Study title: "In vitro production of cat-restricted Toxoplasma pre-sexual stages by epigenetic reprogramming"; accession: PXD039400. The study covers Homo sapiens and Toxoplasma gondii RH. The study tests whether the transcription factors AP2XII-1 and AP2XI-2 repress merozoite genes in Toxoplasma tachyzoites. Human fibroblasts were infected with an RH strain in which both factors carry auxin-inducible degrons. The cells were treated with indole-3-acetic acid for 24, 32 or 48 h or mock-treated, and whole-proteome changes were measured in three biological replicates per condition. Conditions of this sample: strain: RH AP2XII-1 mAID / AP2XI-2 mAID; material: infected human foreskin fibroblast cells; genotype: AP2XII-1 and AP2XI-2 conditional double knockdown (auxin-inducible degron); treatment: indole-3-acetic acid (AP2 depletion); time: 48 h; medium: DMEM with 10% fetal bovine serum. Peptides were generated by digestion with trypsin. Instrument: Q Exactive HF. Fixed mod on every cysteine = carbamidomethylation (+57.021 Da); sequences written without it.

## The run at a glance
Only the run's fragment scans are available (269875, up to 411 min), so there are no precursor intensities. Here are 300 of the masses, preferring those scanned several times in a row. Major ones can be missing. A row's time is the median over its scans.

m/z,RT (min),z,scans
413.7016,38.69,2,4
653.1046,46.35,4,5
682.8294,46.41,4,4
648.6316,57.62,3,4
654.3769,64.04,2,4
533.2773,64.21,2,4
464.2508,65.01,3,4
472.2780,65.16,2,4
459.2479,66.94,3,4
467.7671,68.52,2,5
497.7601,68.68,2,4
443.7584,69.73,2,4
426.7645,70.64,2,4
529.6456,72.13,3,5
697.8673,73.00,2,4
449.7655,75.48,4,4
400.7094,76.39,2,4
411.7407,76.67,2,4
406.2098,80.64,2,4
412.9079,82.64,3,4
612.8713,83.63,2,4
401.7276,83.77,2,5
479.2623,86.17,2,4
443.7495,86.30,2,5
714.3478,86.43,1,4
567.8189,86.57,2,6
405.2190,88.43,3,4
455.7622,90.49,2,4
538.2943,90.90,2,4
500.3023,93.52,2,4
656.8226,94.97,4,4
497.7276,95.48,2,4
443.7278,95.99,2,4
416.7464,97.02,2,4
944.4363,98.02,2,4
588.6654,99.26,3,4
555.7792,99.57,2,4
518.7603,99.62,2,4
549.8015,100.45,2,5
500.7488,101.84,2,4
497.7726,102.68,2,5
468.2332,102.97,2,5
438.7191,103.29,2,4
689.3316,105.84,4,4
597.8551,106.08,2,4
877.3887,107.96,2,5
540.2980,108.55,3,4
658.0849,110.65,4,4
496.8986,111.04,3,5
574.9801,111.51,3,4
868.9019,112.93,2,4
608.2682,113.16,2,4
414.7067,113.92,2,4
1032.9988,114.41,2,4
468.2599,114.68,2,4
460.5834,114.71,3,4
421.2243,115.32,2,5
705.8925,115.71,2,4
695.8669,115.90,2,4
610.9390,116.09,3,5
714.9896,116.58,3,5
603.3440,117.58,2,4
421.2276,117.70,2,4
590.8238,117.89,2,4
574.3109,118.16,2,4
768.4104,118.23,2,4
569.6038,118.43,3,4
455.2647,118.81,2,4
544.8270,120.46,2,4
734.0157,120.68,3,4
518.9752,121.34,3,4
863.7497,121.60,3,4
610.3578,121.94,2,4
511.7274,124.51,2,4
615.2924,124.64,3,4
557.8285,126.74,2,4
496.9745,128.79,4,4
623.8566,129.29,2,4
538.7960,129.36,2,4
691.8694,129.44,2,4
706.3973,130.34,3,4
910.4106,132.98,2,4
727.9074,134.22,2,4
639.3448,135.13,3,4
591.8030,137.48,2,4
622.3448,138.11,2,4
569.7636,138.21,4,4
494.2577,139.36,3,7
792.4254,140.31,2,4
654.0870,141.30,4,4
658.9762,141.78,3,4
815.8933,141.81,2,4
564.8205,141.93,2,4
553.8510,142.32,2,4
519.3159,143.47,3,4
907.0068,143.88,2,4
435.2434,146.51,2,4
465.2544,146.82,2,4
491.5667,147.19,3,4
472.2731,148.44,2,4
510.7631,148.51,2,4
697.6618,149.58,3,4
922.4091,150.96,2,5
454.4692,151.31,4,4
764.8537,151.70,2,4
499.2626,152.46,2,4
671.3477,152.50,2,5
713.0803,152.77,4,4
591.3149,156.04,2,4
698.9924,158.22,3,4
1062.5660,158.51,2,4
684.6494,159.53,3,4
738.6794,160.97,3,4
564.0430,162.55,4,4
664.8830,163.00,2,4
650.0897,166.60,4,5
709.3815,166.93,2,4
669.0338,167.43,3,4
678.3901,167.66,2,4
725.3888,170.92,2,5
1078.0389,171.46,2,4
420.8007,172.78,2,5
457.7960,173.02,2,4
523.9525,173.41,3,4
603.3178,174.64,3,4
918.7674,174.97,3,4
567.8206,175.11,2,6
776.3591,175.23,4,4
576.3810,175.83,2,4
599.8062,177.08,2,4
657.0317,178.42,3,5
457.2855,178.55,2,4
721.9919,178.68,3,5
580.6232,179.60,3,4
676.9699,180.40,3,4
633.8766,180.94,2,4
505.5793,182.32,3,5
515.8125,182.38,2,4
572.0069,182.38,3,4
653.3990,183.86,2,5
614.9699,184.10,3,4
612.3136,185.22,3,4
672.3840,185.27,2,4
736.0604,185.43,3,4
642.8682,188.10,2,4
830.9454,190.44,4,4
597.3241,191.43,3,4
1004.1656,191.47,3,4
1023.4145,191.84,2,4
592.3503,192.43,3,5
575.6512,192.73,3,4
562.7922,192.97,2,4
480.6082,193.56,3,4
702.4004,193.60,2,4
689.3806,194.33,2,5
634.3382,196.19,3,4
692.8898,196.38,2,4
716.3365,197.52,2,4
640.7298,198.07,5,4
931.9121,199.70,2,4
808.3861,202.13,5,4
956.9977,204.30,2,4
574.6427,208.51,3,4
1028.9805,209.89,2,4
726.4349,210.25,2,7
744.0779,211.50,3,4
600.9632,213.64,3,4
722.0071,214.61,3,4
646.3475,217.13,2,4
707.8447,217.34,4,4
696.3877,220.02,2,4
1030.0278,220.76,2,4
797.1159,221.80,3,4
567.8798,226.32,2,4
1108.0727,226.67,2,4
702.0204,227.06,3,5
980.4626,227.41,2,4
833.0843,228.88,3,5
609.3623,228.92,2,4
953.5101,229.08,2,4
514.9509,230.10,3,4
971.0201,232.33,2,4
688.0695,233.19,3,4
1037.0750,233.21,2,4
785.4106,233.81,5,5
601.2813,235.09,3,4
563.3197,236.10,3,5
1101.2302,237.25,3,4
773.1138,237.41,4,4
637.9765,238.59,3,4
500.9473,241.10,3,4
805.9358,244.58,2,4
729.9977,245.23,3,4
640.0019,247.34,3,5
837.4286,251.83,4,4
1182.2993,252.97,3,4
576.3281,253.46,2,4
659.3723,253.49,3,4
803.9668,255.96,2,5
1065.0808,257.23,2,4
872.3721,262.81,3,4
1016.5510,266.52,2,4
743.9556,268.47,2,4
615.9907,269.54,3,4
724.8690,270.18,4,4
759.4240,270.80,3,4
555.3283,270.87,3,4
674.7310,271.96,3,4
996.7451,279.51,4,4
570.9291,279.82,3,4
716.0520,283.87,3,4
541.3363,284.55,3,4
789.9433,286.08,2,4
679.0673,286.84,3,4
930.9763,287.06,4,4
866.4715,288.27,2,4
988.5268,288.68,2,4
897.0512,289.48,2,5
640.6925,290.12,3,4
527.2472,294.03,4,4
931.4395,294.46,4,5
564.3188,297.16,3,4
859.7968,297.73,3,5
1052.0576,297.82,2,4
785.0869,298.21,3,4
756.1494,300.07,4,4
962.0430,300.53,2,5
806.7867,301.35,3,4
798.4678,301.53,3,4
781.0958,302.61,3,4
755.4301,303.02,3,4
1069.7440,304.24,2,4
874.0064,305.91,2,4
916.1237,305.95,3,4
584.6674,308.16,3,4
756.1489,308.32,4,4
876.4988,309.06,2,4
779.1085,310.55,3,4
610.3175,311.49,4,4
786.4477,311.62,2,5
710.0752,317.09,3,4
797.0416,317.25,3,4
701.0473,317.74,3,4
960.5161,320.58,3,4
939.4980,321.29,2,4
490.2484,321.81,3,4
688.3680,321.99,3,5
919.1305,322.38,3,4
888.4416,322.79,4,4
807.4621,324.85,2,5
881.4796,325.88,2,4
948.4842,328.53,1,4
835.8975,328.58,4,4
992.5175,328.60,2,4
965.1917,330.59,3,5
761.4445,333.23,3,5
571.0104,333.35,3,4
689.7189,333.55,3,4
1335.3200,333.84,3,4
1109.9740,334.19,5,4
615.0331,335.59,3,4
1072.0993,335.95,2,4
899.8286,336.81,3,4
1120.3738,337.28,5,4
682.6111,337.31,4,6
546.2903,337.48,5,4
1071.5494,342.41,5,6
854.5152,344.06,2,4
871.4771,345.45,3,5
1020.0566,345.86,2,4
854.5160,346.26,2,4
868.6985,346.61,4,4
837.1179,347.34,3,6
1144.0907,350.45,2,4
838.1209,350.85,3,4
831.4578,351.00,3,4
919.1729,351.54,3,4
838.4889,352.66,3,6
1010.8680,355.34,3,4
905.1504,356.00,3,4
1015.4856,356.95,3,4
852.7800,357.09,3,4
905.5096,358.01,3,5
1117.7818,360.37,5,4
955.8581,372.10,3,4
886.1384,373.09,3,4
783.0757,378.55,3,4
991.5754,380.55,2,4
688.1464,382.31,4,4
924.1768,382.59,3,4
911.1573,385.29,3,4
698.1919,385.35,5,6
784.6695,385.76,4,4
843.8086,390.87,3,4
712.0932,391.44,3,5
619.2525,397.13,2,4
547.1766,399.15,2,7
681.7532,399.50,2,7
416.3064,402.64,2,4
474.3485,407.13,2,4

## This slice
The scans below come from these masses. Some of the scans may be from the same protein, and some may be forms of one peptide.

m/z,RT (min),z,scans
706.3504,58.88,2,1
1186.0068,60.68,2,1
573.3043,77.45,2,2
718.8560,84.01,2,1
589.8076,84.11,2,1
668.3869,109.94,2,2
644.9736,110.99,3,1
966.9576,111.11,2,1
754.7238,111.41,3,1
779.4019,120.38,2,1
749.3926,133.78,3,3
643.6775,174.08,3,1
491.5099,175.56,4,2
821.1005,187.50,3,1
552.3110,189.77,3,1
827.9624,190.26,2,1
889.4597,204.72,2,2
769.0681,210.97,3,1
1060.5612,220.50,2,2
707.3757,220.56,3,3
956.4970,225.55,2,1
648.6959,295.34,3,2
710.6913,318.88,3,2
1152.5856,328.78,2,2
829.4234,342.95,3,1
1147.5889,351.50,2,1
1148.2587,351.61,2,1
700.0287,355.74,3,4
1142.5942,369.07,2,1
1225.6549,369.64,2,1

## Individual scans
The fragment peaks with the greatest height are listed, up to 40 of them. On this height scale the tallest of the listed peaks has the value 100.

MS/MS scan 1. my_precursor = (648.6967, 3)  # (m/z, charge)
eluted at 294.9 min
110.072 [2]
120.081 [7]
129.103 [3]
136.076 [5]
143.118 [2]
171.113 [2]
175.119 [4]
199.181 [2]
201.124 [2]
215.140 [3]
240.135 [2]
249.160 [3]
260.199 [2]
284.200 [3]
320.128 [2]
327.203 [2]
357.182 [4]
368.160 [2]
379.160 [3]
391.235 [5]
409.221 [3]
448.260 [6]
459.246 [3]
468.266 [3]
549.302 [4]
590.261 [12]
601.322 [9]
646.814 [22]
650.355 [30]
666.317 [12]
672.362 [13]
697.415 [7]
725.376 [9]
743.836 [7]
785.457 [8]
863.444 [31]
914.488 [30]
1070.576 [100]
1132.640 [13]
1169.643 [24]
Top hit: VAIIGSSFVGVELAAAFHR
Confidence in the match: confident
Runners-up: none close
From: Pyridine nucleotide-disulfide oxidoreductase domain-containing protein (TGRH88_023030, A0A7J6KHS7, Toxoplasma gondii)
Annotation: 110.072 [immonium H]; 120.081 [immonium F]; 143.118 [a2]; 171.113 [b2]; 175.119 [y1]; 284.200 [b3]; 327.203 [int. LAAA]; 379.160 [int. GSSF]; 459.246 [y3]; 601.322 [y5]; 650.355 [y12-17^2+]; 672.362 [y6]; 914.488 [y8]; 1070.576 [y10]; 1169.643 [y11]

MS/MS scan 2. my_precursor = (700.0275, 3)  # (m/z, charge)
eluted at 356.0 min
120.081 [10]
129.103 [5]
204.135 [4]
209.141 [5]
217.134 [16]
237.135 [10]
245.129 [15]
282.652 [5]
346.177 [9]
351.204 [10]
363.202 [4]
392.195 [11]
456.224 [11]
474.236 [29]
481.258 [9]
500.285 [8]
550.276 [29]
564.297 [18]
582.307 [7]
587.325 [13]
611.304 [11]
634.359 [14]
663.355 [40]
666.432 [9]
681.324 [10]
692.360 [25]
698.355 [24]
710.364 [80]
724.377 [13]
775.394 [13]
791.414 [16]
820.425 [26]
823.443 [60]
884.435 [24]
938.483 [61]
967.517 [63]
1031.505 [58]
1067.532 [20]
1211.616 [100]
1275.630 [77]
Top hit: HVPFTQIPFFWSM(+15.99)IFGK
Confidence in the match: confident
Runners-up: none close
From: Pyridine nucleotide-disulfide oxidoreductase domain-containing protein (TGRH88_023030, A0A7J6KHS7, Toxoplasma gondii)
Annotation: 120.081 [immonium F]; 129.103 [y1-18]; 204.135 [y2]; 209.141 [a2]; 217.134 [int. PF-28]; 237.135 [b2]; 245.129 [int. PF]; 282.652 [b5-18^2+]; 346.177 [int. PFT]; 351.204 [y3]; 392.195 [int. PFF]; 474.236 [int. PFTQ]; 481.258 [b4]; 564.297 [b5-18]; 582.307 [b5]; 634.359 [y6-64]; 681.324 [y6-17]; 692.360 [b6-18]; 698.355 [y6]; 710.364 [b6]; 823.443 [b7]; 884.435 [y7]; 1031.505 [y8]; 1275.630 [y10]

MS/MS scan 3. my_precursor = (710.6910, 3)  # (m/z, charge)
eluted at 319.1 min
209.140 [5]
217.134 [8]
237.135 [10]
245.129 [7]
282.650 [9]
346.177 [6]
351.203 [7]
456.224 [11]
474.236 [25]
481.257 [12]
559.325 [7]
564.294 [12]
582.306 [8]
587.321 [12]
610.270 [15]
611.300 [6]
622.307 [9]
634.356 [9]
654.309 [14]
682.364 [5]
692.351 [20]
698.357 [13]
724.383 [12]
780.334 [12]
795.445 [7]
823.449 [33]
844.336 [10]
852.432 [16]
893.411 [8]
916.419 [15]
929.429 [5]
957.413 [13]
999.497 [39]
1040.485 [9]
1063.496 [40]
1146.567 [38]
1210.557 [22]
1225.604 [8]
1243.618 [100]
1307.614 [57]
Compared with scan 2, the neutral mass is about 31.99 Da heavier. The peaks in common include that scan's b2, b4, b5, b7, y3 and y6. Shifted by that mass: scan 2's y7 to 916.419, y8 to 1063.496, y10 to 1307.614.
Top hit: HVPFTQIPFFW(+31.99)SM(+15.99)IFGK
Confidence in the match: fairly confident
Runners-up: none close
From: Pyridine nucleotide-disulfide oxidoreductase domain-containing protein (TGRH88_023030, A0A7J6KHS7, Toxoplasma gondii)
Annotation: 209.140 [a2]; 217.134 [int. PF-28]; 237.135 [b2]; 245.129 [int. PF]; 282.650 [b5-18^2+]; 346.177 [int. PFT]; 351.203 [y3]; 474.236 [int. PFTQ]; 481.257 [b4]; 564.294 [b5-18]; 582.306 [b5]; 587.321 [int. PFTQI]; 610.270 [int. PFFW(+31.99)]; 622.307 [y10-64^2+]; 634.356 [y6-64]; 654.309 [y10^2+]; 692.351 [b6-18]; 698.357 [y6]; 823.449 [b7]; 844.336 [int. PFFW(+31.99)SM(+15.99)]; 852.432 [y7-64]; 916.419 [y7]; 999.497 [y8-64]; 1063.496 [y8]; 1146.567 [y9-64]; 1210.557 [y9]; 1243.618 [y10-64]; 1307.614 [y10]

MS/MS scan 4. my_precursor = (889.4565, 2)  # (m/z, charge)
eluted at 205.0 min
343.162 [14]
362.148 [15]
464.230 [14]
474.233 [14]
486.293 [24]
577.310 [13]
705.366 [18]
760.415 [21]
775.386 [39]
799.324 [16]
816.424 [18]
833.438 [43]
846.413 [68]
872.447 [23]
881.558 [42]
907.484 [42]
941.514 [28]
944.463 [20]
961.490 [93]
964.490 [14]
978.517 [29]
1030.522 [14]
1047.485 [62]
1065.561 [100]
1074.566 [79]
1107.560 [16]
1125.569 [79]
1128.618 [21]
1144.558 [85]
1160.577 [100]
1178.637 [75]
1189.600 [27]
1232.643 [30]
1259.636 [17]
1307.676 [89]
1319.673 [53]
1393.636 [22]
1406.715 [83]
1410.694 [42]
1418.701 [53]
Top hit: NDLQELSAFLEENKK
Confidence in the match: confident
Runners-up: none close
From: Pyridine nucleotide-disulfide oxidoreductase domain-containing protein (TGRH88_023030, A0A7J6KHS7, Toxoplasma gondii)
Annotation: 343.162 [b3]; 760.415 [y6]; 907.484 [y7]; 961.490 [y8-17]; 978.517 [y8]; 1065.561 [y9]; 1178.637 [y10]; 1307.676 [y11]; 1418.701 [y12-17]

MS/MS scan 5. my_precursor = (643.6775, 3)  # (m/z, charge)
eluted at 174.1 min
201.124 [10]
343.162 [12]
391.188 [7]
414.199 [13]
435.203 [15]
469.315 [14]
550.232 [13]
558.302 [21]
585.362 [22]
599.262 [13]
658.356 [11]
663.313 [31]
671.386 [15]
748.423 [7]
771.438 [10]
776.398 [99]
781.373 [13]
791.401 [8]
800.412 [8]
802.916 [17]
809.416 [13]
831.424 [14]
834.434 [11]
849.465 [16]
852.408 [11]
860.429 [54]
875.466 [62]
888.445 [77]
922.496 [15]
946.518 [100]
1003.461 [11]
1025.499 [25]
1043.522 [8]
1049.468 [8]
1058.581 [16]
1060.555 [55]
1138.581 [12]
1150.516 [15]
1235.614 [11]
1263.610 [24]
Top hit: CVNGPALSAIPTYPVEIK
Confidence in the match: fairly confident
Runners-up: none close
From: Pyridine nucleotide-disulfide oxidoreductase domain-containing protein (TGRH88_023030, A0A7J6KHS7, Toxoplasma gondii)
Annotation: 585.362 [y5]; 599.262 [b6]; 748.423 [y6]; 781.373 [b8-18]; 849.465 [y7]; 852.408 [b9-18]; 946.518 [y8]

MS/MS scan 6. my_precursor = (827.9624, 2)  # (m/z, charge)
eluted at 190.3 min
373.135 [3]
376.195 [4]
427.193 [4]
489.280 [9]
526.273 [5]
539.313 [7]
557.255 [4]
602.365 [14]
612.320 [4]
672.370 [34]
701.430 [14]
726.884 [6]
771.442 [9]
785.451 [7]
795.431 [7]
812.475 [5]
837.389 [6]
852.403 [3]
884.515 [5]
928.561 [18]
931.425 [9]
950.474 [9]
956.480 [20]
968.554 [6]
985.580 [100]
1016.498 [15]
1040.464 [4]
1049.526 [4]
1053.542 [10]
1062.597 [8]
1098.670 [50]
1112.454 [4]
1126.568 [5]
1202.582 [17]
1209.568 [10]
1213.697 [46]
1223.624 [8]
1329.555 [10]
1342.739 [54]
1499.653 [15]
Top hit: ALQEDLGVQVLLNSR
Confidence in the match: confident
Runners-up: none close
From: Pyridine nucleotide-disulfide oxidoreductase domain-containing protein (TGRH88_023030, A0A7J6KHS7, Toxoplasma gondii)
Annotation: 373.135 [int. QED]; 376.195 [y3]; 489.280 [y4]; 557.255 [b5]; 602.365 [y5]; 701.430 [y6]; 812.475 [y7-17]; 928.561 [y8]; 968.554 [y9-17]; 985.580 [y9]; 1098.670 [y10]; 1213.697 [y11]; 1342.739 [y12]
Looks chimeric with: AFDQDGWLHSGDVAVIVPGSNAVK (3+, m/z 828.09): 672.370 [y7]; 771.442 [y8]; 1329.555 [b12]; 1499.653 [b14]

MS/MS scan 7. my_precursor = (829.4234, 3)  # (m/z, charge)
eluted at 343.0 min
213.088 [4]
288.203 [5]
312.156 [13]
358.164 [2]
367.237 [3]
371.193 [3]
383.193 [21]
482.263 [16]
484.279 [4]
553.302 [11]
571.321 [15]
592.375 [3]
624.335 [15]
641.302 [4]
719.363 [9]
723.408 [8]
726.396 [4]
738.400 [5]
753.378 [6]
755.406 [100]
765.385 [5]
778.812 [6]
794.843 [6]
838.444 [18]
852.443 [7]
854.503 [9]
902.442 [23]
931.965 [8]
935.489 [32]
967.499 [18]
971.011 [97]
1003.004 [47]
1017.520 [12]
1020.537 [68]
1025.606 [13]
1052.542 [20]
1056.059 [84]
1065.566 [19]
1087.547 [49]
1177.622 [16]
Top hit: DPVAVAAVELLEQNLM(+15.99)PSPGELR with a sodium ion in place of a proton (+21.982 Da); the site is not settled
Confidence in the match: fairly confident
Runners-up: none close
From: Pyridine nucleotide-disulfide oxidoreductase domain-containing protein (TGRH88_023030, A0A7J6KHS7, Toxoplasma gondii)
Annotation: 213.088 [b2]; 288.203 [y2]; 312.156 [b3]; 367.237 [int. PVAV]; 371.193 [int. AAVE]; 383.193 [b4]; 482.263 [b5]; 553.302 [b6]; 571.321 [y5]; 624.335 [b7]; 723.408 [b8]; 755.406 [y7]; 838.444 [y8-64]; 852.443 [b9]; 902.442 [y8]; 931.965 [y16^2+]; 935.489 [y17-64^2+]; 967.499 [y17^2+]; 971.011 [y18-64^2+]; 1003.004 [y18^2+]; 1020.537 [y19-64^2+]; 1052.542 [y19^2+]; 1065.566 [y10-64]; 1177.622 [y22-17^2+]

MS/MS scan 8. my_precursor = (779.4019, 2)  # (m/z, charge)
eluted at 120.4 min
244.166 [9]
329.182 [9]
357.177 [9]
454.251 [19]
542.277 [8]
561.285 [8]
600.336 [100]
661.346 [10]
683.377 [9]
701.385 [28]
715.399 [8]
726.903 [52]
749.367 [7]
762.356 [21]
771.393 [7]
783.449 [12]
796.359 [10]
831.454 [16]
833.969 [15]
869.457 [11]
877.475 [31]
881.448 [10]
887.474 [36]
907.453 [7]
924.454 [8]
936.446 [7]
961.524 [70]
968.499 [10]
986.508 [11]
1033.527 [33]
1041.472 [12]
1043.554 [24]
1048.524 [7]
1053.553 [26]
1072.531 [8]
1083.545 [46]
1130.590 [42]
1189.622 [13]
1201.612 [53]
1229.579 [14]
Top hit: DAGIASGVWTPGIGEK
Confidence in the match: fairly confident
Runners-up: none close
From: RING-type domain-containing protein (BN1205_061050, A0A125YZ01, Toxoplasma gondii)
Annotation: 329.182 [a4]; 357.177 [b4]; 600.336 [y6]; 683.377 [y7-18]; 701.385 [y7]; 869.457 [y8-18]; 887.474 [y8]; 1043.554 [y10]; 1130.590 [y11]; 1201.612 [y12]

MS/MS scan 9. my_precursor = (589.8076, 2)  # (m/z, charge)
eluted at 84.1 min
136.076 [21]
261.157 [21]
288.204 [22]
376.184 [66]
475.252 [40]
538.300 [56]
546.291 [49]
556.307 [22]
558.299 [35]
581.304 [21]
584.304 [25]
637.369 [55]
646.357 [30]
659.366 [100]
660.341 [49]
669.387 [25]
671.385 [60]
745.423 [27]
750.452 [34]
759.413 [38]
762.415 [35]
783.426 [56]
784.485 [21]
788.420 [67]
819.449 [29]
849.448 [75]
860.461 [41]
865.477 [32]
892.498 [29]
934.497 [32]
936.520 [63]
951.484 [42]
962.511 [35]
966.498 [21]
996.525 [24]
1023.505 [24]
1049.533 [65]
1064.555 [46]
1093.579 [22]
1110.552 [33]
Top hit: GGLYELAVN(+0.98)GGK
Confidence in the match: confident
Runners-up: none close
From: Pyridine nucleotide-disulfide oxidoreductase domain-containing protein (TGRH88_023030, A0A7J6KHS7, Toxoplasma gondii)
Annotation: 136.076 [immonium Y]; 261.157 [y3]; 376.184 [y4]; 475.252 [y5]; 546.291 [y6]; 659.366 [y7]; 788.420 [y8]; 951.484 [y9]; 1064.555 [y10]

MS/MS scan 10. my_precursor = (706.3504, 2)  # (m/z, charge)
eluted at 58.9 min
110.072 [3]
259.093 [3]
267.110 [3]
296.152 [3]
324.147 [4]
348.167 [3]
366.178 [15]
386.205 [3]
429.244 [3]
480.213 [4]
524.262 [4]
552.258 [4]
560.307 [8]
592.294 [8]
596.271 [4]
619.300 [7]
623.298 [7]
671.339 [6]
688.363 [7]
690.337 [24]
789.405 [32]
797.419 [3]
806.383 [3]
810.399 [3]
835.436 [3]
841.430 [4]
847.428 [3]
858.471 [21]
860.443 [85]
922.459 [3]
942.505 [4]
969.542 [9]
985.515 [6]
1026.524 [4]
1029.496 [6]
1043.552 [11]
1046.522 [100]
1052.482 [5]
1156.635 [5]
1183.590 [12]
Top hit: VEHWAVAMQQGR
Confidence in the match: confident
Runners-up: none close
From: Pyridine nucleotide-disulfide oxidoreductase domain-containing protein (TGRH88_023030, A0A7J6KHS7, Toxoplasma gondii)
Annotation: 110.072 [immonium H]; 267.110 [int. EH]; 296.152 [int. HW-28]; 324.147 [int. HW]; 348.167 [b3-18]; 366.178 [b3]; 524.262 [a4]; 552.258 [b4]; 592.294 [y10^2+]; 619.300 [y5]; 623.298 [b5]; 690.337 [y6]; 789.405 [y7]; 860.443 [y8]; 1029.496 [y9-17]; 1046.522 [y9]; 1183.590 [y10]

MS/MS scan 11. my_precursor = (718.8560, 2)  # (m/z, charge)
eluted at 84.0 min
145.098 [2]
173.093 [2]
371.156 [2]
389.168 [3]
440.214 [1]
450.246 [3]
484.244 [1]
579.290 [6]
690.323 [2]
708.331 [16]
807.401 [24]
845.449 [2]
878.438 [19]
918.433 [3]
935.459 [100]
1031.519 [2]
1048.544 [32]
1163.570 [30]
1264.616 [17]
Top hit: TATDLGAVEEFQR
Confidence in the match: confident
Runners-up: none close
From: Pyridine nucleotide-disulfide oxidoreductase domain-containing protein (TGRH88_023030, A0A7J6KHS7, Toxoplasma gondii)
Annotation: 145.098 [a2]; 173.093 [b2]; 371.156 [b4-18]; 389.168 [b4]; 450.246 [y3]; 484.244 [b5-18]; 579.290 [y4]; 690.323 [y5-18]; 708.331 [y5]; 807.401 [y6]; 878.438 [y7]; 918.433 [y8-17]; 935.459 [y8]; 1031.519 [y9-17]; 1048.544 [y9]; 1163.570 [y10]; 1264.616 [y11]

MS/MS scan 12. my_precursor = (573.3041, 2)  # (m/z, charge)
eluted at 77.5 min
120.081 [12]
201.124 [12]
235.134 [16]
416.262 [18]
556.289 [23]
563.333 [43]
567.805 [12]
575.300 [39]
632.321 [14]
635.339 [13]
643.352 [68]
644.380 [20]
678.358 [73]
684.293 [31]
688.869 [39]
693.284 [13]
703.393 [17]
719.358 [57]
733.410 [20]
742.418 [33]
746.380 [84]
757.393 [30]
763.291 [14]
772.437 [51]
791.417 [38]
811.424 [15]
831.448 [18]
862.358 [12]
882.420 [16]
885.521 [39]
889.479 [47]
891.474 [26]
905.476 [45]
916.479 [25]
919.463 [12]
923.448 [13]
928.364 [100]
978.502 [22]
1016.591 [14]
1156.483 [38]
Top hit: QQFVAYYVK
Confidence in the match: tentative
Runners-up: none close
From: Pyridine nucleotide-disulfide oxidoreductase domain-containing protein (TGRH88_023030, A0A7J6KHS7, Toxoplasma gondii), if the peptide is right
Annotation: 120.081 [immonium F]; 556.289 [b5-18]; 643.352 [y5]; 719.358 [b6-18]; 742.418 [y6]; 882.420 [b7-18]; 889.479 [y7]

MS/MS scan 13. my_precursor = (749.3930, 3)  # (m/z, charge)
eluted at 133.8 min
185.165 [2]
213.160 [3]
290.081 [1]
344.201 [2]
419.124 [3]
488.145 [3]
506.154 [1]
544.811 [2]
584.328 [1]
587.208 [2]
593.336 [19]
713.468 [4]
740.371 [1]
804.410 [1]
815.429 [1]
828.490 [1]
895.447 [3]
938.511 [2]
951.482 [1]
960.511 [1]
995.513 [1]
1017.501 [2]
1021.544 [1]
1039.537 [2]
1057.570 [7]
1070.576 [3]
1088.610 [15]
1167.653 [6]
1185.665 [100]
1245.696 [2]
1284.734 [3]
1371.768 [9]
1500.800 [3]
Top hit: IVMICEESVPPYDRPVLTK
Confidence in the match: confident
Runners-up: none close
From: Pyridine nucleotide-disulfide oxidoreductase domain-containing protein (TGRH88_023030, A0A7J6KHS7, Toxoplasma gondii)
Annotation: 185.165 [a2]; 213.160 [b2]; 290.081 [int. CE]; 344.201 [b3]; 419.124 [int. CEE]; 506.154 [int. CEES]; 544.811 [y9^2+]; 584.328 [y10-18^2+]; 593.336 [y10^2+]; 713.468 [y6]; 815.429 [y14^2+]; 828.490 [y7]; 895.447 [y15^2+]; 1017.501 [y17^2+]; 1088.610 [y9]; 1167.653 [y10-18]; 1185.665 [y10]; 1284.734 [y11]; 1371.768 [y12]; 1500.800 [y13]

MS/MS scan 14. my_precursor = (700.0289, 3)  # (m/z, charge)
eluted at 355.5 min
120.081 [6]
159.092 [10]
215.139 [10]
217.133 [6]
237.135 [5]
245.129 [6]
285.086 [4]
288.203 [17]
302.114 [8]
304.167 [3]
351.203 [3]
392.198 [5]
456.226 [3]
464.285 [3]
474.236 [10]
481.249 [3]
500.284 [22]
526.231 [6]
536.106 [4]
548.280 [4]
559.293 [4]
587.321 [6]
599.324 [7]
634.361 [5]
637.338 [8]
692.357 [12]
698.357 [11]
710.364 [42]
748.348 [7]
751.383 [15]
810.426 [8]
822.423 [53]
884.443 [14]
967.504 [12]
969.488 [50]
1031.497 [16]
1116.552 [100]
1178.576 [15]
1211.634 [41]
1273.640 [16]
Same precursor as scan 2. The peaks in common include that scan's b2, b4, b6, y3, y6, y7 and y8.
Top hit: HVPFTQIPFFWSM(+15.99)IFGK
Confidence in the match: confident
Runners-up: none close
From: Pyridine nucleotide-disulfide oxidoreductase domain-containing protein (TGRH88_023030, A0A7J6KHS7, Toxoplasma gondii)
Annotation: 120.081 [immonium F]; 159.092 [immonium W]; 237.135 [b2]; 351.203 [y3]; 392.198 [int. PFF]; 464.285 [y4]; 474.236 [int. PFTQ]; 481.249 [b4]; 587.321 [int. PFTQI]; 634.361 [y6-64]; 692.357 [b6-18]; 698.357 [y6]; 710.364 [b6]; 884.443 [y7]; 967.504 [y8-64]; 1031.497 [y8]; 1178.576 [y9]; 1211.634 [y10-64]

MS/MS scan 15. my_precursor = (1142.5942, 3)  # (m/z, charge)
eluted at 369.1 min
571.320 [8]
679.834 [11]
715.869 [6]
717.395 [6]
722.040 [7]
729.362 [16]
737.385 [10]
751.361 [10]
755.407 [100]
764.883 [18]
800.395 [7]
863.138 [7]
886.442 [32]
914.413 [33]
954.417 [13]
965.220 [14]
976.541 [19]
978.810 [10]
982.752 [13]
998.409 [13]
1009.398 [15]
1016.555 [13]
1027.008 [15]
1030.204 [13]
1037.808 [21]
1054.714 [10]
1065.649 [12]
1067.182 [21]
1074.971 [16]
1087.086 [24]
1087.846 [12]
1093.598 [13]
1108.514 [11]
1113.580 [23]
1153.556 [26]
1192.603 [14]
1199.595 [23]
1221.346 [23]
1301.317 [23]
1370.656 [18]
Top hit: VTAVCTMGRDPVAVAAVELLEQNLMPSPGELR as its M+2 isotope
Confidence in the match: fairly confident
Runners-up: none close
From: Pyridine nucleotide-disulfide oxidoreductase domain-containing protein (TGRH88_023030, A0A7J6KHS7, Toxoplasma gondii)
Annotation: 571.320 [y5]; 679.834 [b13^2+]; 729.362 [b14^2+]; 737.385 [y7-18]; 755.407 [y7]; 764.883 [b15^2+]; 800.395 [b16^2+]; 886.442 [y8]; 1113.580 [y10]; 1370.656 [y12]

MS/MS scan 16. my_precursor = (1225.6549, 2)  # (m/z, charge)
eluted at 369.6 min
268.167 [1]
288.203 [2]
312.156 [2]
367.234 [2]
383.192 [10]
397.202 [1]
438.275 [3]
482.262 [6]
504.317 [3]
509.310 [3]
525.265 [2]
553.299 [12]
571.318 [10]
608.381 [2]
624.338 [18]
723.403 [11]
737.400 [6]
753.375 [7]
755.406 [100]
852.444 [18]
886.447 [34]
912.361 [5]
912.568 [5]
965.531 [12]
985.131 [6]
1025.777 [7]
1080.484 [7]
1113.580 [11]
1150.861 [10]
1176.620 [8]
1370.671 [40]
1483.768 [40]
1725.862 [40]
Top hit: DPVAVAAVELLEQNLMPSPGELR as its M+2 isotope
Confidence in the match: confident
Runners-up: none close
From: Pyridine nucleotide-disulfide oxidoreductase domain-containing protein (TGRH88_023030, A0A7J6KHS7, Toxoplasma gondii)
Annotation: 268.167 [int. PVA]; 288.203 [y2]; 312.156 [b3]; 367.234 [int. PVAV]; 383.192 [b4]; 438.275 [int. PVAVA]; 482.262 [b5]; 509.310 [int. PVAVAA]; 553.299 [b6]; 571.318 [y5]; 624.338 [b7]; 723.403 [b8]; 737.400 [y7-18]; 755.406 [y7]; 852.444 [b9]; 886.447 [y8]; 965.531 [b10]; 1113.580 [y10]; 1370.671 [y12]; 1483.768 [y13]

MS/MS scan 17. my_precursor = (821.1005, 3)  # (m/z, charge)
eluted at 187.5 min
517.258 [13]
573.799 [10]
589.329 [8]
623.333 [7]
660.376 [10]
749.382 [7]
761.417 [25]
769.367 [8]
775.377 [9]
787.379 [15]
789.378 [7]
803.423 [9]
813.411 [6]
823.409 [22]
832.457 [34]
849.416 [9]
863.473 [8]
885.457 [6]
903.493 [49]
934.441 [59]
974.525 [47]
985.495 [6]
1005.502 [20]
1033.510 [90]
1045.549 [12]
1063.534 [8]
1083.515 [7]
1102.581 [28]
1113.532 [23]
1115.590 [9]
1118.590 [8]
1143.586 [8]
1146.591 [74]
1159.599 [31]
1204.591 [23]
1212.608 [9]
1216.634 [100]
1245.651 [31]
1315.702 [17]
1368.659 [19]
Top hit: RGQNTETFVLVGGGAAAATAAETLR
Confidence in the match: confident
Runners-up: none close
From: Pyridine nucleotide-disulfide oxidoreductase domain-containing protein (TGRH88_023030, A0A7J6KHS7, Toxoplasma gondii)
Annotation: 517.258 [b9^2+]; 573.799 [b10^2+]; 589.329 [y5]; 623.333 [b11^2+]; 660.376 [y6]; 761.417 [y7]; 769.367 [b7-18]; 787.379 [b7]; 832.457 [y8]; 903.493 [y9]; 934.441 [b8]; 974.525 [y10]; 1033.510 [b9]; 1045.549 [y11]; 1102.581 [y12]; 1115.590 [y23-18^2+]; 1118.590 [a10]; 1146.591 [b10]; 1159.599 [y13]; 1216.634 [y14]; 1245.651 [b11]; 1315.702 [y15]

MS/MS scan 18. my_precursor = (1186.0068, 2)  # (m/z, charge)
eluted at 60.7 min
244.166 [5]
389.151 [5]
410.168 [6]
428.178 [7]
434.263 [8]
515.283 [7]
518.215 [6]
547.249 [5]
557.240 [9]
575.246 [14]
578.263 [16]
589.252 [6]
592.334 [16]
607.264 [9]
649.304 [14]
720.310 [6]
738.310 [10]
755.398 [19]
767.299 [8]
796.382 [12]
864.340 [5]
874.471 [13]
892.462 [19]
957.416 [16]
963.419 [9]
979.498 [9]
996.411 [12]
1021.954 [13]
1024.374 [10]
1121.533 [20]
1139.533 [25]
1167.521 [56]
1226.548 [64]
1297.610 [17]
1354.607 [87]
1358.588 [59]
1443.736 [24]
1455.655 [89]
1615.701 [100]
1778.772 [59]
Top hit: TADGTFYCTGASCSHYSASLSK
Confidence in the match: confident
Runners-up: none close
From: Pyridine nucleotide-disulfide oxidoreductase domain-containing protein (TGRH88_023030, A0A7J6KHS7, Toxoplasma gondii)
Annotation: 428.178 [b5-18]; 434.263 [y4]; 575.246 [b6-18]; 592.334 [y6]; 649.304 [y12^2+]; 738.310 [b7-18]; 755.398 [y7]; 892.462 [y8]; 963.419 [y17^2+]; 979.498 [y9]; 1121.533 [y10-18]; 1139.533 [y10]; 1226.548 [y11]; 1297.610 [y12]; 1354.607 [y13]; 1455.655 [y14]; 1615.701 [y15]; 1778.772 [y16]

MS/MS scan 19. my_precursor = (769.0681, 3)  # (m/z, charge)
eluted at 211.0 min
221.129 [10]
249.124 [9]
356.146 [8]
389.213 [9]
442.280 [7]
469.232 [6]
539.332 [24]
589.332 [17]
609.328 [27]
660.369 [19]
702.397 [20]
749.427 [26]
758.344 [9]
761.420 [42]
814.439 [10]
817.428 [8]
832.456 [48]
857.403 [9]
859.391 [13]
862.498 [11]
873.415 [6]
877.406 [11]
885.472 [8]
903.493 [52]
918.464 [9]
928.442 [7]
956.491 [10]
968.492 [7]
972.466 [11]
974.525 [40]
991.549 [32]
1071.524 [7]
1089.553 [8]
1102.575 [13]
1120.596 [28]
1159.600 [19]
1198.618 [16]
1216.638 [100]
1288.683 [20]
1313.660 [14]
Compared with scan 17, the neutral mass is about 156.10 Da lighter. Recurring here: that scan's y6, y7, y8, y9, y10, y12, y13 and y14. Moved by the same mass: scan 17's b9 to 877.406 (b8 here), b11 to 1089.553 (b10 here).
Top hit: GQNTETFVLVGGGAAAATAAETLR
Confidence in the match: fairly confident
Runners-up: none close
From: Pyridine nucleotide-disulfide oxidoreductase domain-containing protein (TGRH88_023030, A0A7J6KHS7, Toxoplasma gondii)
Annotation: 589.332 [y5]; 660.369 [y6]; 761.420 [y7]; 814.439 [y8-18]; 832.456 [y8]; 859.391 [b8-18]; 877.406 [b8]; 885.472 [y9-18]; 903.493 [y9]; 972.466 [b9-18]; 974.525 [y10]; 1089.553 [b10]; 1102.575 [y12]; 1159.600 [y13]; 1198.618 [y14-18]; 1216.638 [y14]; 1313.660 [b14-18]
Looks chimeric with: TFAPEEISAMVLTK (2+, m/z 768.90): 249.124 [b2]; 749.427 [y7]; 991.549 [y9]; 1120.596 [y10]; 1288.683 [y12]

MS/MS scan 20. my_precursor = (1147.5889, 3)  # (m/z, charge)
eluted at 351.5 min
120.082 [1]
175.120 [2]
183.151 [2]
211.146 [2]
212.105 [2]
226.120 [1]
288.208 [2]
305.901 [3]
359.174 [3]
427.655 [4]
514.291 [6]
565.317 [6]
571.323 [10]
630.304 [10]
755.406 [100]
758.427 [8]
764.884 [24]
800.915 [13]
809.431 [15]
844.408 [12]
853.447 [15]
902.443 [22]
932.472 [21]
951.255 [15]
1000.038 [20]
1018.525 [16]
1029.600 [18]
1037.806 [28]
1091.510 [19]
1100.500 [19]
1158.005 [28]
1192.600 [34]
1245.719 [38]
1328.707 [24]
Top hit: VTAVCTMGRDPVAVAAVELLEQNLM(+15.99)PSPGELR as its M+1 isotope
Confidence in the match: tentative
Runners-up: none close
From: Pyridine nucleotide-disulfide oxidoreductase domain-containing protein (TGRH88_023030, A0A7J6KHS7, Toxoplasma gondii), if the peptide is right
Annotation: 175.120 [y1]; 288.208 [y2]; 571.323 [y5]; 755.406 [y7]; 764.884 [b15^2+]; 902.443 [y8]; 1018.525 [b20-18^2+]; 1091.510 [b10]

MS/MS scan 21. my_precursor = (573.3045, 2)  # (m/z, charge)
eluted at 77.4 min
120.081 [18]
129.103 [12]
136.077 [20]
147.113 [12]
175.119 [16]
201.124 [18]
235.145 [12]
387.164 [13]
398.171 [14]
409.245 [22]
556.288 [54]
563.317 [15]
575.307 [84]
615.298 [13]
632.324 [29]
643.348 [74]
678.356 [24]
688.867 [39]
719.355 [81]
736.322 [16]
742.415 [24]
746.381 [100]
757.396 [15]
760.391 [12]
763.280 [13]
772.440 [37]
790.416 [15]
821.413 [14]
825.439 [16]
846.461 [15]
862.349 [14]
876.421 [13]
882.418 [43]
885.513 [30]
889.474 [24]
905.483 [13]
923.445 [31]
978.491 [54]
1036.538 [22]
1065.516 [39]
Top hit: QQFVAYYVK
Confidence in the match: fairly confident
Runners-up: none close
From: Pyridine nucleotide-disulfide oxidoreductase domain-containing protein (TGRH88_023030, A0A7J6KHS7, Toxoplasma gondii)
Annotation: 120.081 [immonium F]; 129.103 [y1-18]; 136.077 [immonium Y]; 147.113 [y1]; 387.164 [b3-17]; 398.171 [int. AYY]; 409.245 [y3]; 556.288 [b5-18]; 643.348 [y5]; 719.355 [b6-18]; 742.415 [y6]; 882.418 [b7-18]

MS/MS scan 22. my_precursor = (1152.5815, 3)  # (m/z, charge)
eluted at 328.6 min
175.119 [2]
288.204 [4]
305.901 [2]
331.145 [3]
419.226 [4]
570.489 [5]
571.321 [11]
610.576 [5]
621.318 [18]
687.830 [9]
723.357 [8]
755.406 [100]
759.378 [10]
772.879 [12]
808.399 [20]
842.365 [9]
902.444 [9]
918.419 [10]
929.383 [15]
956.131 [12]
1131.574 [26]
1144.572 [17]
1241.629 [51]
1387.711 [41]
Against scan 7, the neutral mass is about 969.47 Da heavier. Shared peaks include scan 7's y2, y5, y7 and y8.
Top hit: VTAVCTM(+15.99)GRDPVAVAAVELLEQNLM(+15.99)PSPGELR
Confidence in the match: fairly confident
Runners-up: none close
From: Pyridine nucleotide-disulfide oxidoreductase domain-containing protein (TGRH88_023030, A0A7J6KHS7, Toxoplasma gondii)
Annotation: 175.119 [y1]; 288.204 [y2]; 331.145 [int. AVC]; 571.321 [y5]; 687.830 [b13^2+]; 755.406 [y7]; 772.879 [b15^2+]; 808.399 [b16^2+]; 902.444 [y8]

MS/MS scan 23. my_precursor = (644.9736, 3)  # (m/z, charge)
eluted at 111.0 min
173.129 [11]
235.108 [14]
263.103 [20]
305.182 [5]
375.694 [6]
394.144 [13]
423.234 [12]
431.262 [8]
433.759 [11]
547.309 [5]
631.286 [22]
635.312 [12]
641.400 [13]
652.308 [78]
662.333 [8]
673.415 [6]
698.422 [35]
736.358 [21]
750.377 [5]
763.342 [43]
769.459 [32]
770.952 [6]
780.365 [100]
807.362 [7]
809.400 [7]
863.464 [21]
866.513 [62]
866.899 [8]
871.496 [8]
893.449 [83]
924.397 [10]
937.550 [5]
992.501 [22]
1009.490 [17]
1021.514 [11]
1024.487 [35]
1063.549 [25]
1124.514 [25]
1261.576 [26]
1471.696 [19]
Top hit: TVTCPLHDAEFDLETGK
Confidence in the match: confident
Runners-up: none close
From: Pyridine nucleotide-disulfide oxidoreductase domain-containing protein (TGRH88_023030, A0A7J6KHS7, Toxoplasma gondii)
Annotation: 173.129 [a2]; 305.182 [y3]; 547.309 [y5]; 631.286 [y11^2+]; 662.333 [y6]; 736.358 [y13^2+]; 807.362 [y14-18^2+]; 809.400 [b7]; 866.899 [y15^2+]; 1009.490 [y9]; 1124.514 [b10]; 1261.576 [y11]; 1471.696 [y13]
Looks chimeric with: LTHVDSPLEAPAGPLGQVK (3+, m/z 643.69): 431.262 [y4]; 641.400 [y6]; 698.422 [y7]; 750.377 [b7]; 769.459 [y8]; 863.464 [b8]; 866.513 [y9]; 937.550 [y10]; 992.501 [b9]; 1063.549 [b10]

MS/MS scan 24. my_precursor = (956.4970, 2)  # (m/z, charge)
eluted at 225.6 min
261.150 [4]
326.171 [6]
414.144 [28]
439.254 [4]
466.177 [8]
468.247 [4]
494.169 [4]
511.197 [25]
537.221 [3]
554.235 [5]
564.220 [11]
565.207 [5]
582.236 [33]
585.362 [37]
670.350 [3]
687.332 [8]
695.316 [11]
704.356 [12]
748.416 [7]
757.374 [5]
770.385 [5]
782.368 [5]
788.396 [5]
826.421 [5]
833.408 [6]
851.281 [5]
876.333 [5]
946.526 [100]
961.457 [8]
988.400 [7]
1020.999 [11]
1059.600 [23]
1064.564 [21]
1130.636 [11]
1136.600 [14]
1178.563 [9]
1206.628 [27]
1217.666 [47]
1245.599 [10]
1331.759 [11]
Against scan 5, this peptide measures about 17.03 Da lighter. Recurring here: that scan's y5, y6 and y8. Moved by the same mass: scan 5's b6 to 582.236.
Top hit: CVN(-17.03)GPALSAIPTYPVEIK
Confidence in the match: leaning
Runners-up: none close
From: Pyridine nucleotide-disulfide oxidoreductase domain-containing protein (TGRH88_023030, A0A7J6KHS7, Toxoplasma gondii), if the peptide is right
Annotation: 326.171 [int. PVE]; 414.144 [b4]; 439.254 [int. PVEI]; 494.169 [b5-17]; 511.197 [b5]; 554.235 [a6]; 564.220 [b6-18]; 565.207 [b6-17]; 582.236 [b6]; 585.362 [y5]; 687.332 [int. PTYPVE]; 695.316 [b7]; 748.416 [y6]; 946.526 [y8]; 1059.600 [y9]; 1130.636 [y10]; 1217.666 [y11]

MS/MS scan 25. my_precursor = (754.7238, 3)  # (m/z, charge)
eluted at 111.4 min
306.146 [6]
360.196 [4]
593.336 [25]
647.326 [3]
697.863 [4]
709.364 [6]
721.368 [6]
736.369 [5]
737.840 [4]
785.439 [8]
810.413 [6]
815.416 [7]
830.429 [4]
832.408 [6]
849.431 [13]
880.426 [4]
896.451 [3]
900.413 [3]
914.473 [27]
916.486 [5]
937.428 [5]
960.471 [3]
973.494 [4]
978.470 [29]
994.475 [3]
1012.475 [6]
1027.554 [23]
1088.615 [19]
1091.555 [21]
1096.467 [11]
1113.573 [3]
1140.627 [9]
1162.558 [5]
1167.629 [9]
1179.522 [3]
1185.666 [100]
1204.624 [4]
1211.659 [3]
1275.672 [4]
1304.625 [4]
Against scan 13, this peptide measures about 15.99 Da heavier. Recurring here: scan 13's y9, y10 and y10^2+. Moved by the same mass: that scan's b3 to 360.196.
Top hit: IVM(+15.99)ICEESVPPYDRPVLTK
Confidence in the match: tentative
Runners-up: none close
From: Pyridine nucleotide-disulfide oxidoreductase domain-containing protein (TGRH88_023030, A0A7J6KHS7, Toxoplasma gondii), if the peptide is right
Annotation: 360.196 [b3]; 593.336 [y10^2+]; 1088.615 [y9]; 1185.666 [y10]

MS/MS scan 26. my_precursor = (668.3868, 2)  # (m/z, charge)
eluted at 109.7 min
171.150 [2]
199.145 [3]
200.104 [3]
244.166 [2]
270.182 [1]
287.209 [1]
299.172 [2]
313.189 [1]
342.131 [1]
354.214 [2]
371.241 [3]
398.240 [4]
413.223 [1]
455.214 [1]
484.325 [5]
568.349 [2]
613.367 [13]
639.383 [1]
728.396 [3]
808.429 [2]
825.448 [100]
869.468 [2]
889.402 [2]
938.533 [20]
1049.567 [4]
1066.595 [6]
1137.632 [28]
Top hit: VVAQIPDEIPVR
Confidence in the match: confident
Runners-up: none close
From: Pyridine nucleotide-disulfide oxidoreductase domain-containing protein (TGRH88_023030, A0A7J6KHS7, Toxoplasma gondii)
Annotation: 171.150 [a2]; 199.145 [b2]; 200.104 [int. AQ]; 270.182 [b3]; 299.172 [int. VAQ]; 313.189 [int. AQI]; 342.131 [int. PDE]; 354.214 [y3-17]; 371.241 [y3]; 398.240 [b4]; 413.223 [y7^2+]; 455.214 [int. IPDE]; 484.325 [y4]; 613.367 [y5]; 728.396 [y6]; 808.429 [y7-17]; 825.448 [y7]; 938.533 [y8]; 1049.567 [y9-17]; 1066.595 [y9]; 1137.632 [y10]

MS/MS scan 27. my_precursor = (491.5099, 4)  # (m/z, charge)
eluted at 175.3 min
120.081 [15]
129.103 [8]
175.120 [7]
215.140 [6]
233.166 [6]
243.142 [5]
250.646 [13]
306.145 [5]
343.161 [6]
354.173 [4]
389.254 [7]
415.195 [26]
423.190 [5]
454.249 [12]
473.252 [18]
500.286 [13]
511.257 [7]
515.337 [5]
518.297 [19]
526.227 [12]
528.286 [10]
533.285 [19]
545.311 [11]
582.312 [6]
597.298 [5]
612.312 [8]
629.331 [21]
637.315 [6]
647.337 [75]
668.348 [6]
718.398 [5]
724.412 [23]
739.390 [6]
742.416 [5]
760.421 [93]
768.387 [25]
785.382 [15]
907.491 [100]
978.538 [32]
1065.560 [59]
Against scan 4, the neutral mass is about 185.11 Da heavier. Shared peaks include scan 4's y6, y7, y8 and y9.
Top hit: GKNDLQELSAFLEENKK
Confidence in the match: confident
Runners-up: none close
From: Pyridine nucleotide-disulfide oxidoreductase domain-containing protein (TGRH88_023030, A0A7J6KHS7, Toxoplasma gondii)
Annotation: 120.081 [immonium F]; 129.103 [y1-18]; 250.646 [y4-18^2+]; 306.145 [int. SAF]; 343.161 [int. NDL]; 389.254 [y3]; 415.195 [b4]; 454.249 [y7^2+]; 500.286 [y4-18]; 511.257 [b5-17]; 518.297 [y4]; 533.285 [y9^2+]; 629.331 [y5-18]; 647.337 [y5]; 742.416 [y6-18]; 760.421 [y6]; 785.382 [b7]; 907.491 [y7]; 978.538 [y8]; 1065.560 [y9]

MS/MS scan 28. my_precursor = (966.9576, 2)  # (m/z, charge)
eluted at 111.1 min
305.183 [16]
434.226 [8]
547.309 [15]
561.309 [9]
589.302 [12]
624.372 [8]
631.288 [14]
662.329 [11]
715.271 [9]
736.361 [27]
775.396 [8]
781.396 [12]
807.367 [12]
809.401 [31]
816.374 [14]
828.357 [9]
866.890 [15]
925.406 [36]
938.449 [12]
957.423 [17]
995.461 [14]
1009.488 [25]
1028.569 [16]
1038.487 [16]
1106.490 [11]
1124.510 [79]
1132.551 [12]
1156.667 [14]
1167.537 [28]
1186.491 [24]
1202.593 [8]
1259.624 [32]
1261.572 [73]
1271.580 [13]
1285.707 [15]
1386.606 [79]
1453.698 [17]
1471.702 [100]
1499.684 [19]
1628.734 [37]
Same neutral mass as scan 23, in a different charge state and at about the same time. Recurring here: scan 23's y5, y6, y9, y11, y11^2+, y13, y13^2+ and y15^2+.
Top hit: TVTCPLHDAEFDLETGK
Confidence in the match: confident
Runners-up: none close
From: Pyridine nucleotide-disulfide oxidoreductase domain-containing protein (TGRH88_023030, A0A7J6KHS7, Toxoplasma gondii)
Annotation: 305.183 [y3]; 434.226 [y4]; 547.309 [y5]; 631.288 [y11^2+]; 662.329 [y6]; 736.361 [y13^2+]; 807.367 [y14-18^2+]; 809.401 [b7]; 816.374 [y14^2+]; 866.890 [y15^2+]; 938.449 [y8]; 995.461 [b9]; 1009.488 [y9]; 1106.490 [b10-18]; 1124.510 [b10]; 1261.572 [y11]; 1271.580 [b11]; 1386.606 [b12]; 1453.698 [y13-18]; 1471.702 [y13]; 1499.684 [b13]; 1628.734 [b14]

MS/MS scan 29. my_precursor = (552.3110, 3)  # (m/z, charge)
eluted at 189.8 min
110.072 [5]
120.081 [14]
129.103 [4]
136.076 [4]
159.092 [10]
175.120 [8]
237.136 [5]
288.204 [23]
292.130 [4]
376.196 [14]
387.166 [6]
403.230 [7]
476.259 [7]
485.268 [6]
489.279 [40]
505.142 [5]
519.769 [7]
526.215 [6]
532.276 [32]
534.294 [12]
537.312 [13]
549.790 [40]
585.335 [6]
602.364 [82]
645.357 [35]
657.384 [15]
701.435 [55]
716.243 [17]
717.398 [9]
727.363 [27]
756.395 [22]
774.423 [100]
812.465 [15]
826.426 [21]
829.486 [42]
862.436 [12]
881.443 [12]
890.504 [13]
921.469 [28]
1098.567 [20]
Same neutral mass as scan 6, at another charge and at about the same time. Shared peaks include that scan's y3, y4, y5 and y6.
Top hit: ALQEDLGVQVLLNSR
Confidence in the match: confident
Runners-up: none close
From: Pyridine nucleotide-disulfide oxidoreductase domain-containing protein (TGRH88_023030, A0A7J6KHS7, Toxoplasma gondii)
Annotation: 175.120 [y1]; 376.196 [y3]; 489.279 [y4]; 585.335 [y5-17]; 602.364 [y5]; 701.435 [y6]; 727.363 [b7]; 812.465 [y7-17]; 826.426 [b8]; 829.486 [y7]

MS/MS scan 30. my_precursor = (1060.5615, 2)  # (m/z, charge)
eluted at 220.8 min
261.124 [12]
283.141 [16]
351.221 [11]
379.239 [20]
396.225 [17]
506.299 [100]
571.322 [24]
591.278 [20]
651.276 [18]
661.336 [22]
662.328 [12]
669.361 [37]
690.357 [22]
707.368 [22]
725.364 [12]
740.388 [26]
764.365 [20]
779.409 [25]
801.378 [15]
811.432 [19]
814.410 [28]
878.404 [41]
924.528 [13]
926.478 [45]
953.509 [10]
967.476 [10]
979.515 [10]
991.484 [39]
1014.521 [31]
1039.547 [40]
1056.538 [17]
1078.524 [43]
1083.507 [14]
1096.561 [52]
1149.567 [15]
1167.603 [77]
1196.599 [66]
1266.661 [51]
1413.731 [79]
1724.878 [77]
Top hit: LPANPDVFVAGDIAAYPYVK
Confidence in the match: confident
Runners-up: none close
From: Pyridine nucleotide-disulfide oxidoreductase domain-containing protein (TGRH88_023030, A0A7J6KHS7, Toxoplasma gondii)
Annotation: 261.124 [int. YP]; 283.141 [int. PAN]; 396.225 [b4]; 506.299 [y4]; 591.278 [b6-17]; 669.361 [y5]; 690.357 [b7-17]; 707.368 [b7]; 740.388 [y6]; 811.432 [y7]; 814.410 [y15^2+]; 924.528 [y8]; 953.509 [b9]; 1039.547 [y9]; 1096.561 [y10]; 1167.603 [y11]; 1196.599 [b12]; 1266.661 [y12]; 1413.731 [y13]; 1724.878 [y16]

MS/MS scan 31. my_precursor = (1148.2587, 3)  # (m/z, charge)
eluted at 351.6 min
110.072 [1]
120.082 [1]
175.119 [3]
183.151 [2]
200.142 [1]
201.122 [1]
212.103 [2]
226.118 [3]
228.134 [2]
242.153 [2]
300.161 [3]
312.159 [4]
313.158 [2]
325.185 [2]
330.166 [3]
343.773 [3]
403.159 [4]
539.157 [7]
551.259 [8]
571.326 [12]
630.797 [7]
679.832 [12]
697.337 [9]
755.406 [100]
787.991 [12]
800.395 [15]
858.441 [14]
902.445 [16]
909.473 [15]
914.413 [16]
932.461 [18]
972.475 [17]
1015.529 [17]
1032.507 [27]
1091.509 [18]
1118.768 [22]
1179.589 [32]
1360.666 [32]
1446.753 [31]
Top hit: VTAVCTMGRDPVAVAAVELLEQNLM(+15.99)PSPGELR as its M+3 isotope
Confidence in the match: leaning
Runners-up: VTAVCTMGRDPVAVAAVELLEQN(+0.98)LM(+15.99)PSPGELR as its M+2 isotope - doubtful
From: Pyridine nucleotide-disulfide oxidoreductase domain-containing protein (TGRH88_023030, A0A7J6KHS7, Toxoplasma gondii)
Annotation (first sequence): 175.119 [y1]; 200.142 [int. NL-28]; 201.122 [b2]; 228.134 [int. NL]; 242.153 [int. AVA]; 312.159 [int. DPV]; 571.326 [y5]; 679.832 [b13^2+]; 755.406 [y7]; 800.395 [b16^2+]; 902.445 [y8]; 1015.529 [y9]; 1091.509 [b10]; 1446.753 [y27-17^2+]

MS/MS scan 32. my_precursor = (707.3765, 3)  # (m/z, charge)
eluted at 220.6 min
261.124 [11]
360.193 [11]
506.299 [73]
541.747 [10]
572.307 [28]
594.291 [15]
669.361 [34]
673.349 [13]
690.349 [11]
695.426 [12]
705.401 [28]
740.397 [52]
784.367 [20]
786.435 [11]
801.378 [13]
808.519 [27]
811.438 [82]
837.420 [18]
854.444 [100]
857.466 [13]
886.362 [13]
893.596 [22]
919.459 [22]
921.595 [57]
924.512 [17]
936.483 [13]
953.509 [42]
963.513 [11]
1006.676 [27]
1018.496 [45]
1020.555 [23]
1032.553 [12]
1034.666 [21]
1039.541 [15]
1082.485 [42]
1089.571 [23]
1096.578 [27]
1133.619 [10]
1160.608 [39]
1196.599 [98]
The same neutral mass as scan 30, at another charge and at about the same time. Recurring here: scan 30's b12, y4, y5, y6, y7, y8, y9 and y10.
Top hit: LPANPDVFVAGDIAAYPYVK
Confidence in the match: fairly confident
Runners-up: none close
From: Pyridine nucleotide-disulfide oxidoreductase domain-containing protein (TGRH88_023030, A0A7J6KHS7, Toxoplasma gondii)
Annotation: 261.124 [int. YP]; 360.193 [int. PYV]; 506.299 [y4]; 594.291 [int. PANPDV]; 669.361 [y5]; 690.349 [b7-17]; 740.397 [y6]; 811.438 [y7]; 837.420 [b8-17]; 854.444 [b8]; 924.512 [y8]; 936.483 [b9-17]; 953.509 [b9]; 1039.541 [y9]; 1096.578 [y10]; 1196.599 [b12]
Looks chimeric with: RPILQSLLLPVM(+15.99)DQDYAK (3+, m/z 706.06): 695.426 [b6]; 886.362 [y7]; 921.595 [b8]; 1082.485 [y9]

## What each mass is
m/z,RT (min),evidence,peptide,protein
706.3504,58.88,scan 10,VEHWAVAMQQGR,Pyridine nucleotide-disulfide oxidoreductase domain-containing protein (A0A7J6KHS7)
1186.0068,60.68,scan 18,TADGTFYCTGASCSHYSASLSK,Pyridine nucleotide-disulfide oxidoreductase domain-containing protein (A0A7J6KHS7)
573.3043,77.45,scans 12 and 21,QQFVAYYVK,Pyridine nucleotide-disulfide oxidoreductase domain-containing protein (A0A7J6KHS7)
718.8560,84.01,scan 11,TATDLGAVEEFQR,Pyridine nucleotide-disulfide oxidoreductase domain-containing protein (A0A7J6KHS7)
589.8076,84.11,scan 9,GGLYELAVN(+0.98)GGK,Pyridine nucleotide-disulfide oxidoreductase domain-containing protein (A0A7J6KHS7)
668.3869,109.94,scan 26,VVAQIPDEIPVR,Pyridine nucleotide-disulfide oxidoreductase domain-containing protein (A0A7J6KHS7)
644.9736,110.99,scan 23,TVTCPLHDAEFDLETGK,Pyridine nucleotide-disulfide oxidoreductase domain-containing protein (A0A7J6KHS7)
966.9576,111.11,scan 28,TVTCPLHDAEFDLETGK,Pyridine nucleotide-disulfide oxidoreductase domain-containing protein (A0A7J6KHS7)
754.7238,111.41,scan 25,IVM(+15.99)ICEESVPPYDRPVLTK (uncertain),"Pyridine nucleotide-disulfide oxidoreductase domain-containing protein (A0A7J6KHS7), if the peptide is right"
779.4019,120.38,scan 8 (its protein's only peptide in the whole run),DAGIASGVWTPGIGEK,RING-type domain-containing protein (A0A125YZ01) (rests on one peptide)
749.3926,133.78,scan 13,IVMICEESVPPYDRPVLTK,Pyridine nucleotide-disulfide oxidoreductase domain-containing protein (A0A7J6KHS7)
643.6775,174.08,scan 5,CVNGPALSAIPTYPVEIK,Pyridine nucleotide-disulfide oxidoreductase domain-containing protein (A0A7J6KHS7)
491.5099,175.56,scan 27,GKNDLQELSAFLEENKK,Pyridine nucleotide-disulfide oxidoreductase domain-containing protein (A0A7J6KHS7)
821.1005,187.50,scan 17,RGQNTETFVLVGGGAAAATAAETLR,Pyridine nucleotide-disulfide oxidoreductase domain-containing protein (A0A7J6KHS7)
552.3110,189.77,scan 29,ALQEDLGVQVLLNSR,Pyridine nucleotide-disulfide oxidoreductase domain-containing protein (A0A7J6KHS7)
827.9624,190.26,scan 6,ALQEDLGVQVLLNSR,Pyridine nucleotide-disulfide oxidoreductase domain-containing protein (A0A7J6KHS7)
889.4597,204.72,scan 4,NDLQELSAFLEENKK,Pyridine nucleotide-disulfide oxidoreductase domain-containing protein (A0A7J6KHS7)
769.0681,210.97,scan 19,GQNTETFVLVGGGAAAATAAETLR,Pyridine nucleotide-disulfide oxidoreductase domain-containing protein (A0A7J6KHS7)
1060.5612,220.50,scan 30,LPANPDVFVAGDIAAYPYVK,Pyridine nucleotide-disulfide oxidoreductase domain-containing protein (A0A7J6KHS7)
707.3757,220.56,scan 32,LPANPDVFVAGDIAAYPYVK,Pyridine nucleotide-disulfide oxidoreductase domain-containing protein (A0A7J6KHS7)
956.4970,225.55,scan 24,CVN(-17.03)GPALSAIPTYPVEIK (uncertain),"Pyridine nucleotide-disulfide oxidoreductase domain-containing protein (A0A7J6KHS7), if the peptide is right"
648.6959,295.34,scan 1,VAIIGSSFVGVELAAAFHR,Pyridine nucleotide-disulfide oxidoreductase domain-containing protein (A0A7J6KHS7)
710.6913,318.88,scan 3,HVPFTQIPFFW(+31.99)SM(+15.99)IFGK,Pyridine nucleotide-disulfide oxidoreductase domain-containing protein (A0A7J6KHS7)
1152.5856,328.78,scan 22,VTAVCTM(+15.99)GRDPVAVAAVELLEQNLM(+15.99)PSPGELR,Pyridine nucleotide-disulfide oxidoreductase domain-containing protein (A0A7J6KHS7)
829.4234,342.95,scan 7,DPVAVAAVELLEQNLM(+15.99)PSPGELR with a sodium ion in place of a proton (+21.982 Da) (unlocalised),Pyridine nucleotide-disulfide oxidoreductase domain-containing protein (A0A7J6KHS7)
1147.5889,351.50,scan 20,VTAVCTMGRDPVAVAAVELLEQNLM(+15.99)PSPGELR as its M+1 isotope (uncertain),"Pyridine nucleotide-disulfide oxidoreductase domain-containing protein (A0A7J6KHS7), if the peptide is right"
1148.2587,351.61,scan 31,VTAVCTMGRDPVAVAAVELLEQNLM(+15.99)PSPGELR as its M+3 isotope (uncertain),Pyridine nucleotide-disulfide oxidoreductase domain-containing protein (A0A7J6KHS7)
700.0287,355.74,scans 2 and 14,HVPFTQIPFFWSM(+15.99)IFGK,Pyridine nucleotide-disulfide oxidoreductase domain-containing protein (A0A7J6KHS7)
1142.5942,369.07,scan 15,VTAVCTMGRDPVAVAAVELLEQNLMPSPGELR as its M+2 isotope,Pyridine nucleotide-disulfide oxidoreductase domain-containing protein (A0A7J6KHS7)
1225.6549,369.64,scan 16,DPVAVAAVELLEQNLMPSPGELR as its M+2 isotope,Pyridine nucleotide-disulfide oxidoreductase domain-containing protein (A0A7J6KHS7)

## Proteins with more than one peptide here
- Scans 1, 2, 3, 4, 5, 6, 7, 9, 10, 11, 13, 14, 15, 16, 17, 18, 19, 21, 22, 23, 26, 27, 28, 29, 30, 31 and 32: 19 peptides of Pyridine nucleotide-disulfide oxidoreductase domain-containing protein (TGRH88_023030, A0A7J6KHS7, Toxoplasma gondii). These scans cover residues 85-109, 117-138, 146-180, 184-195, 205-229, 237-255, 271-285, 337-353, 360-378, 484-503, 510-521, 531-547, 571-579 and 583-614 of its 640 residues. Scans 12, 20, 24 and 25 may belong here too.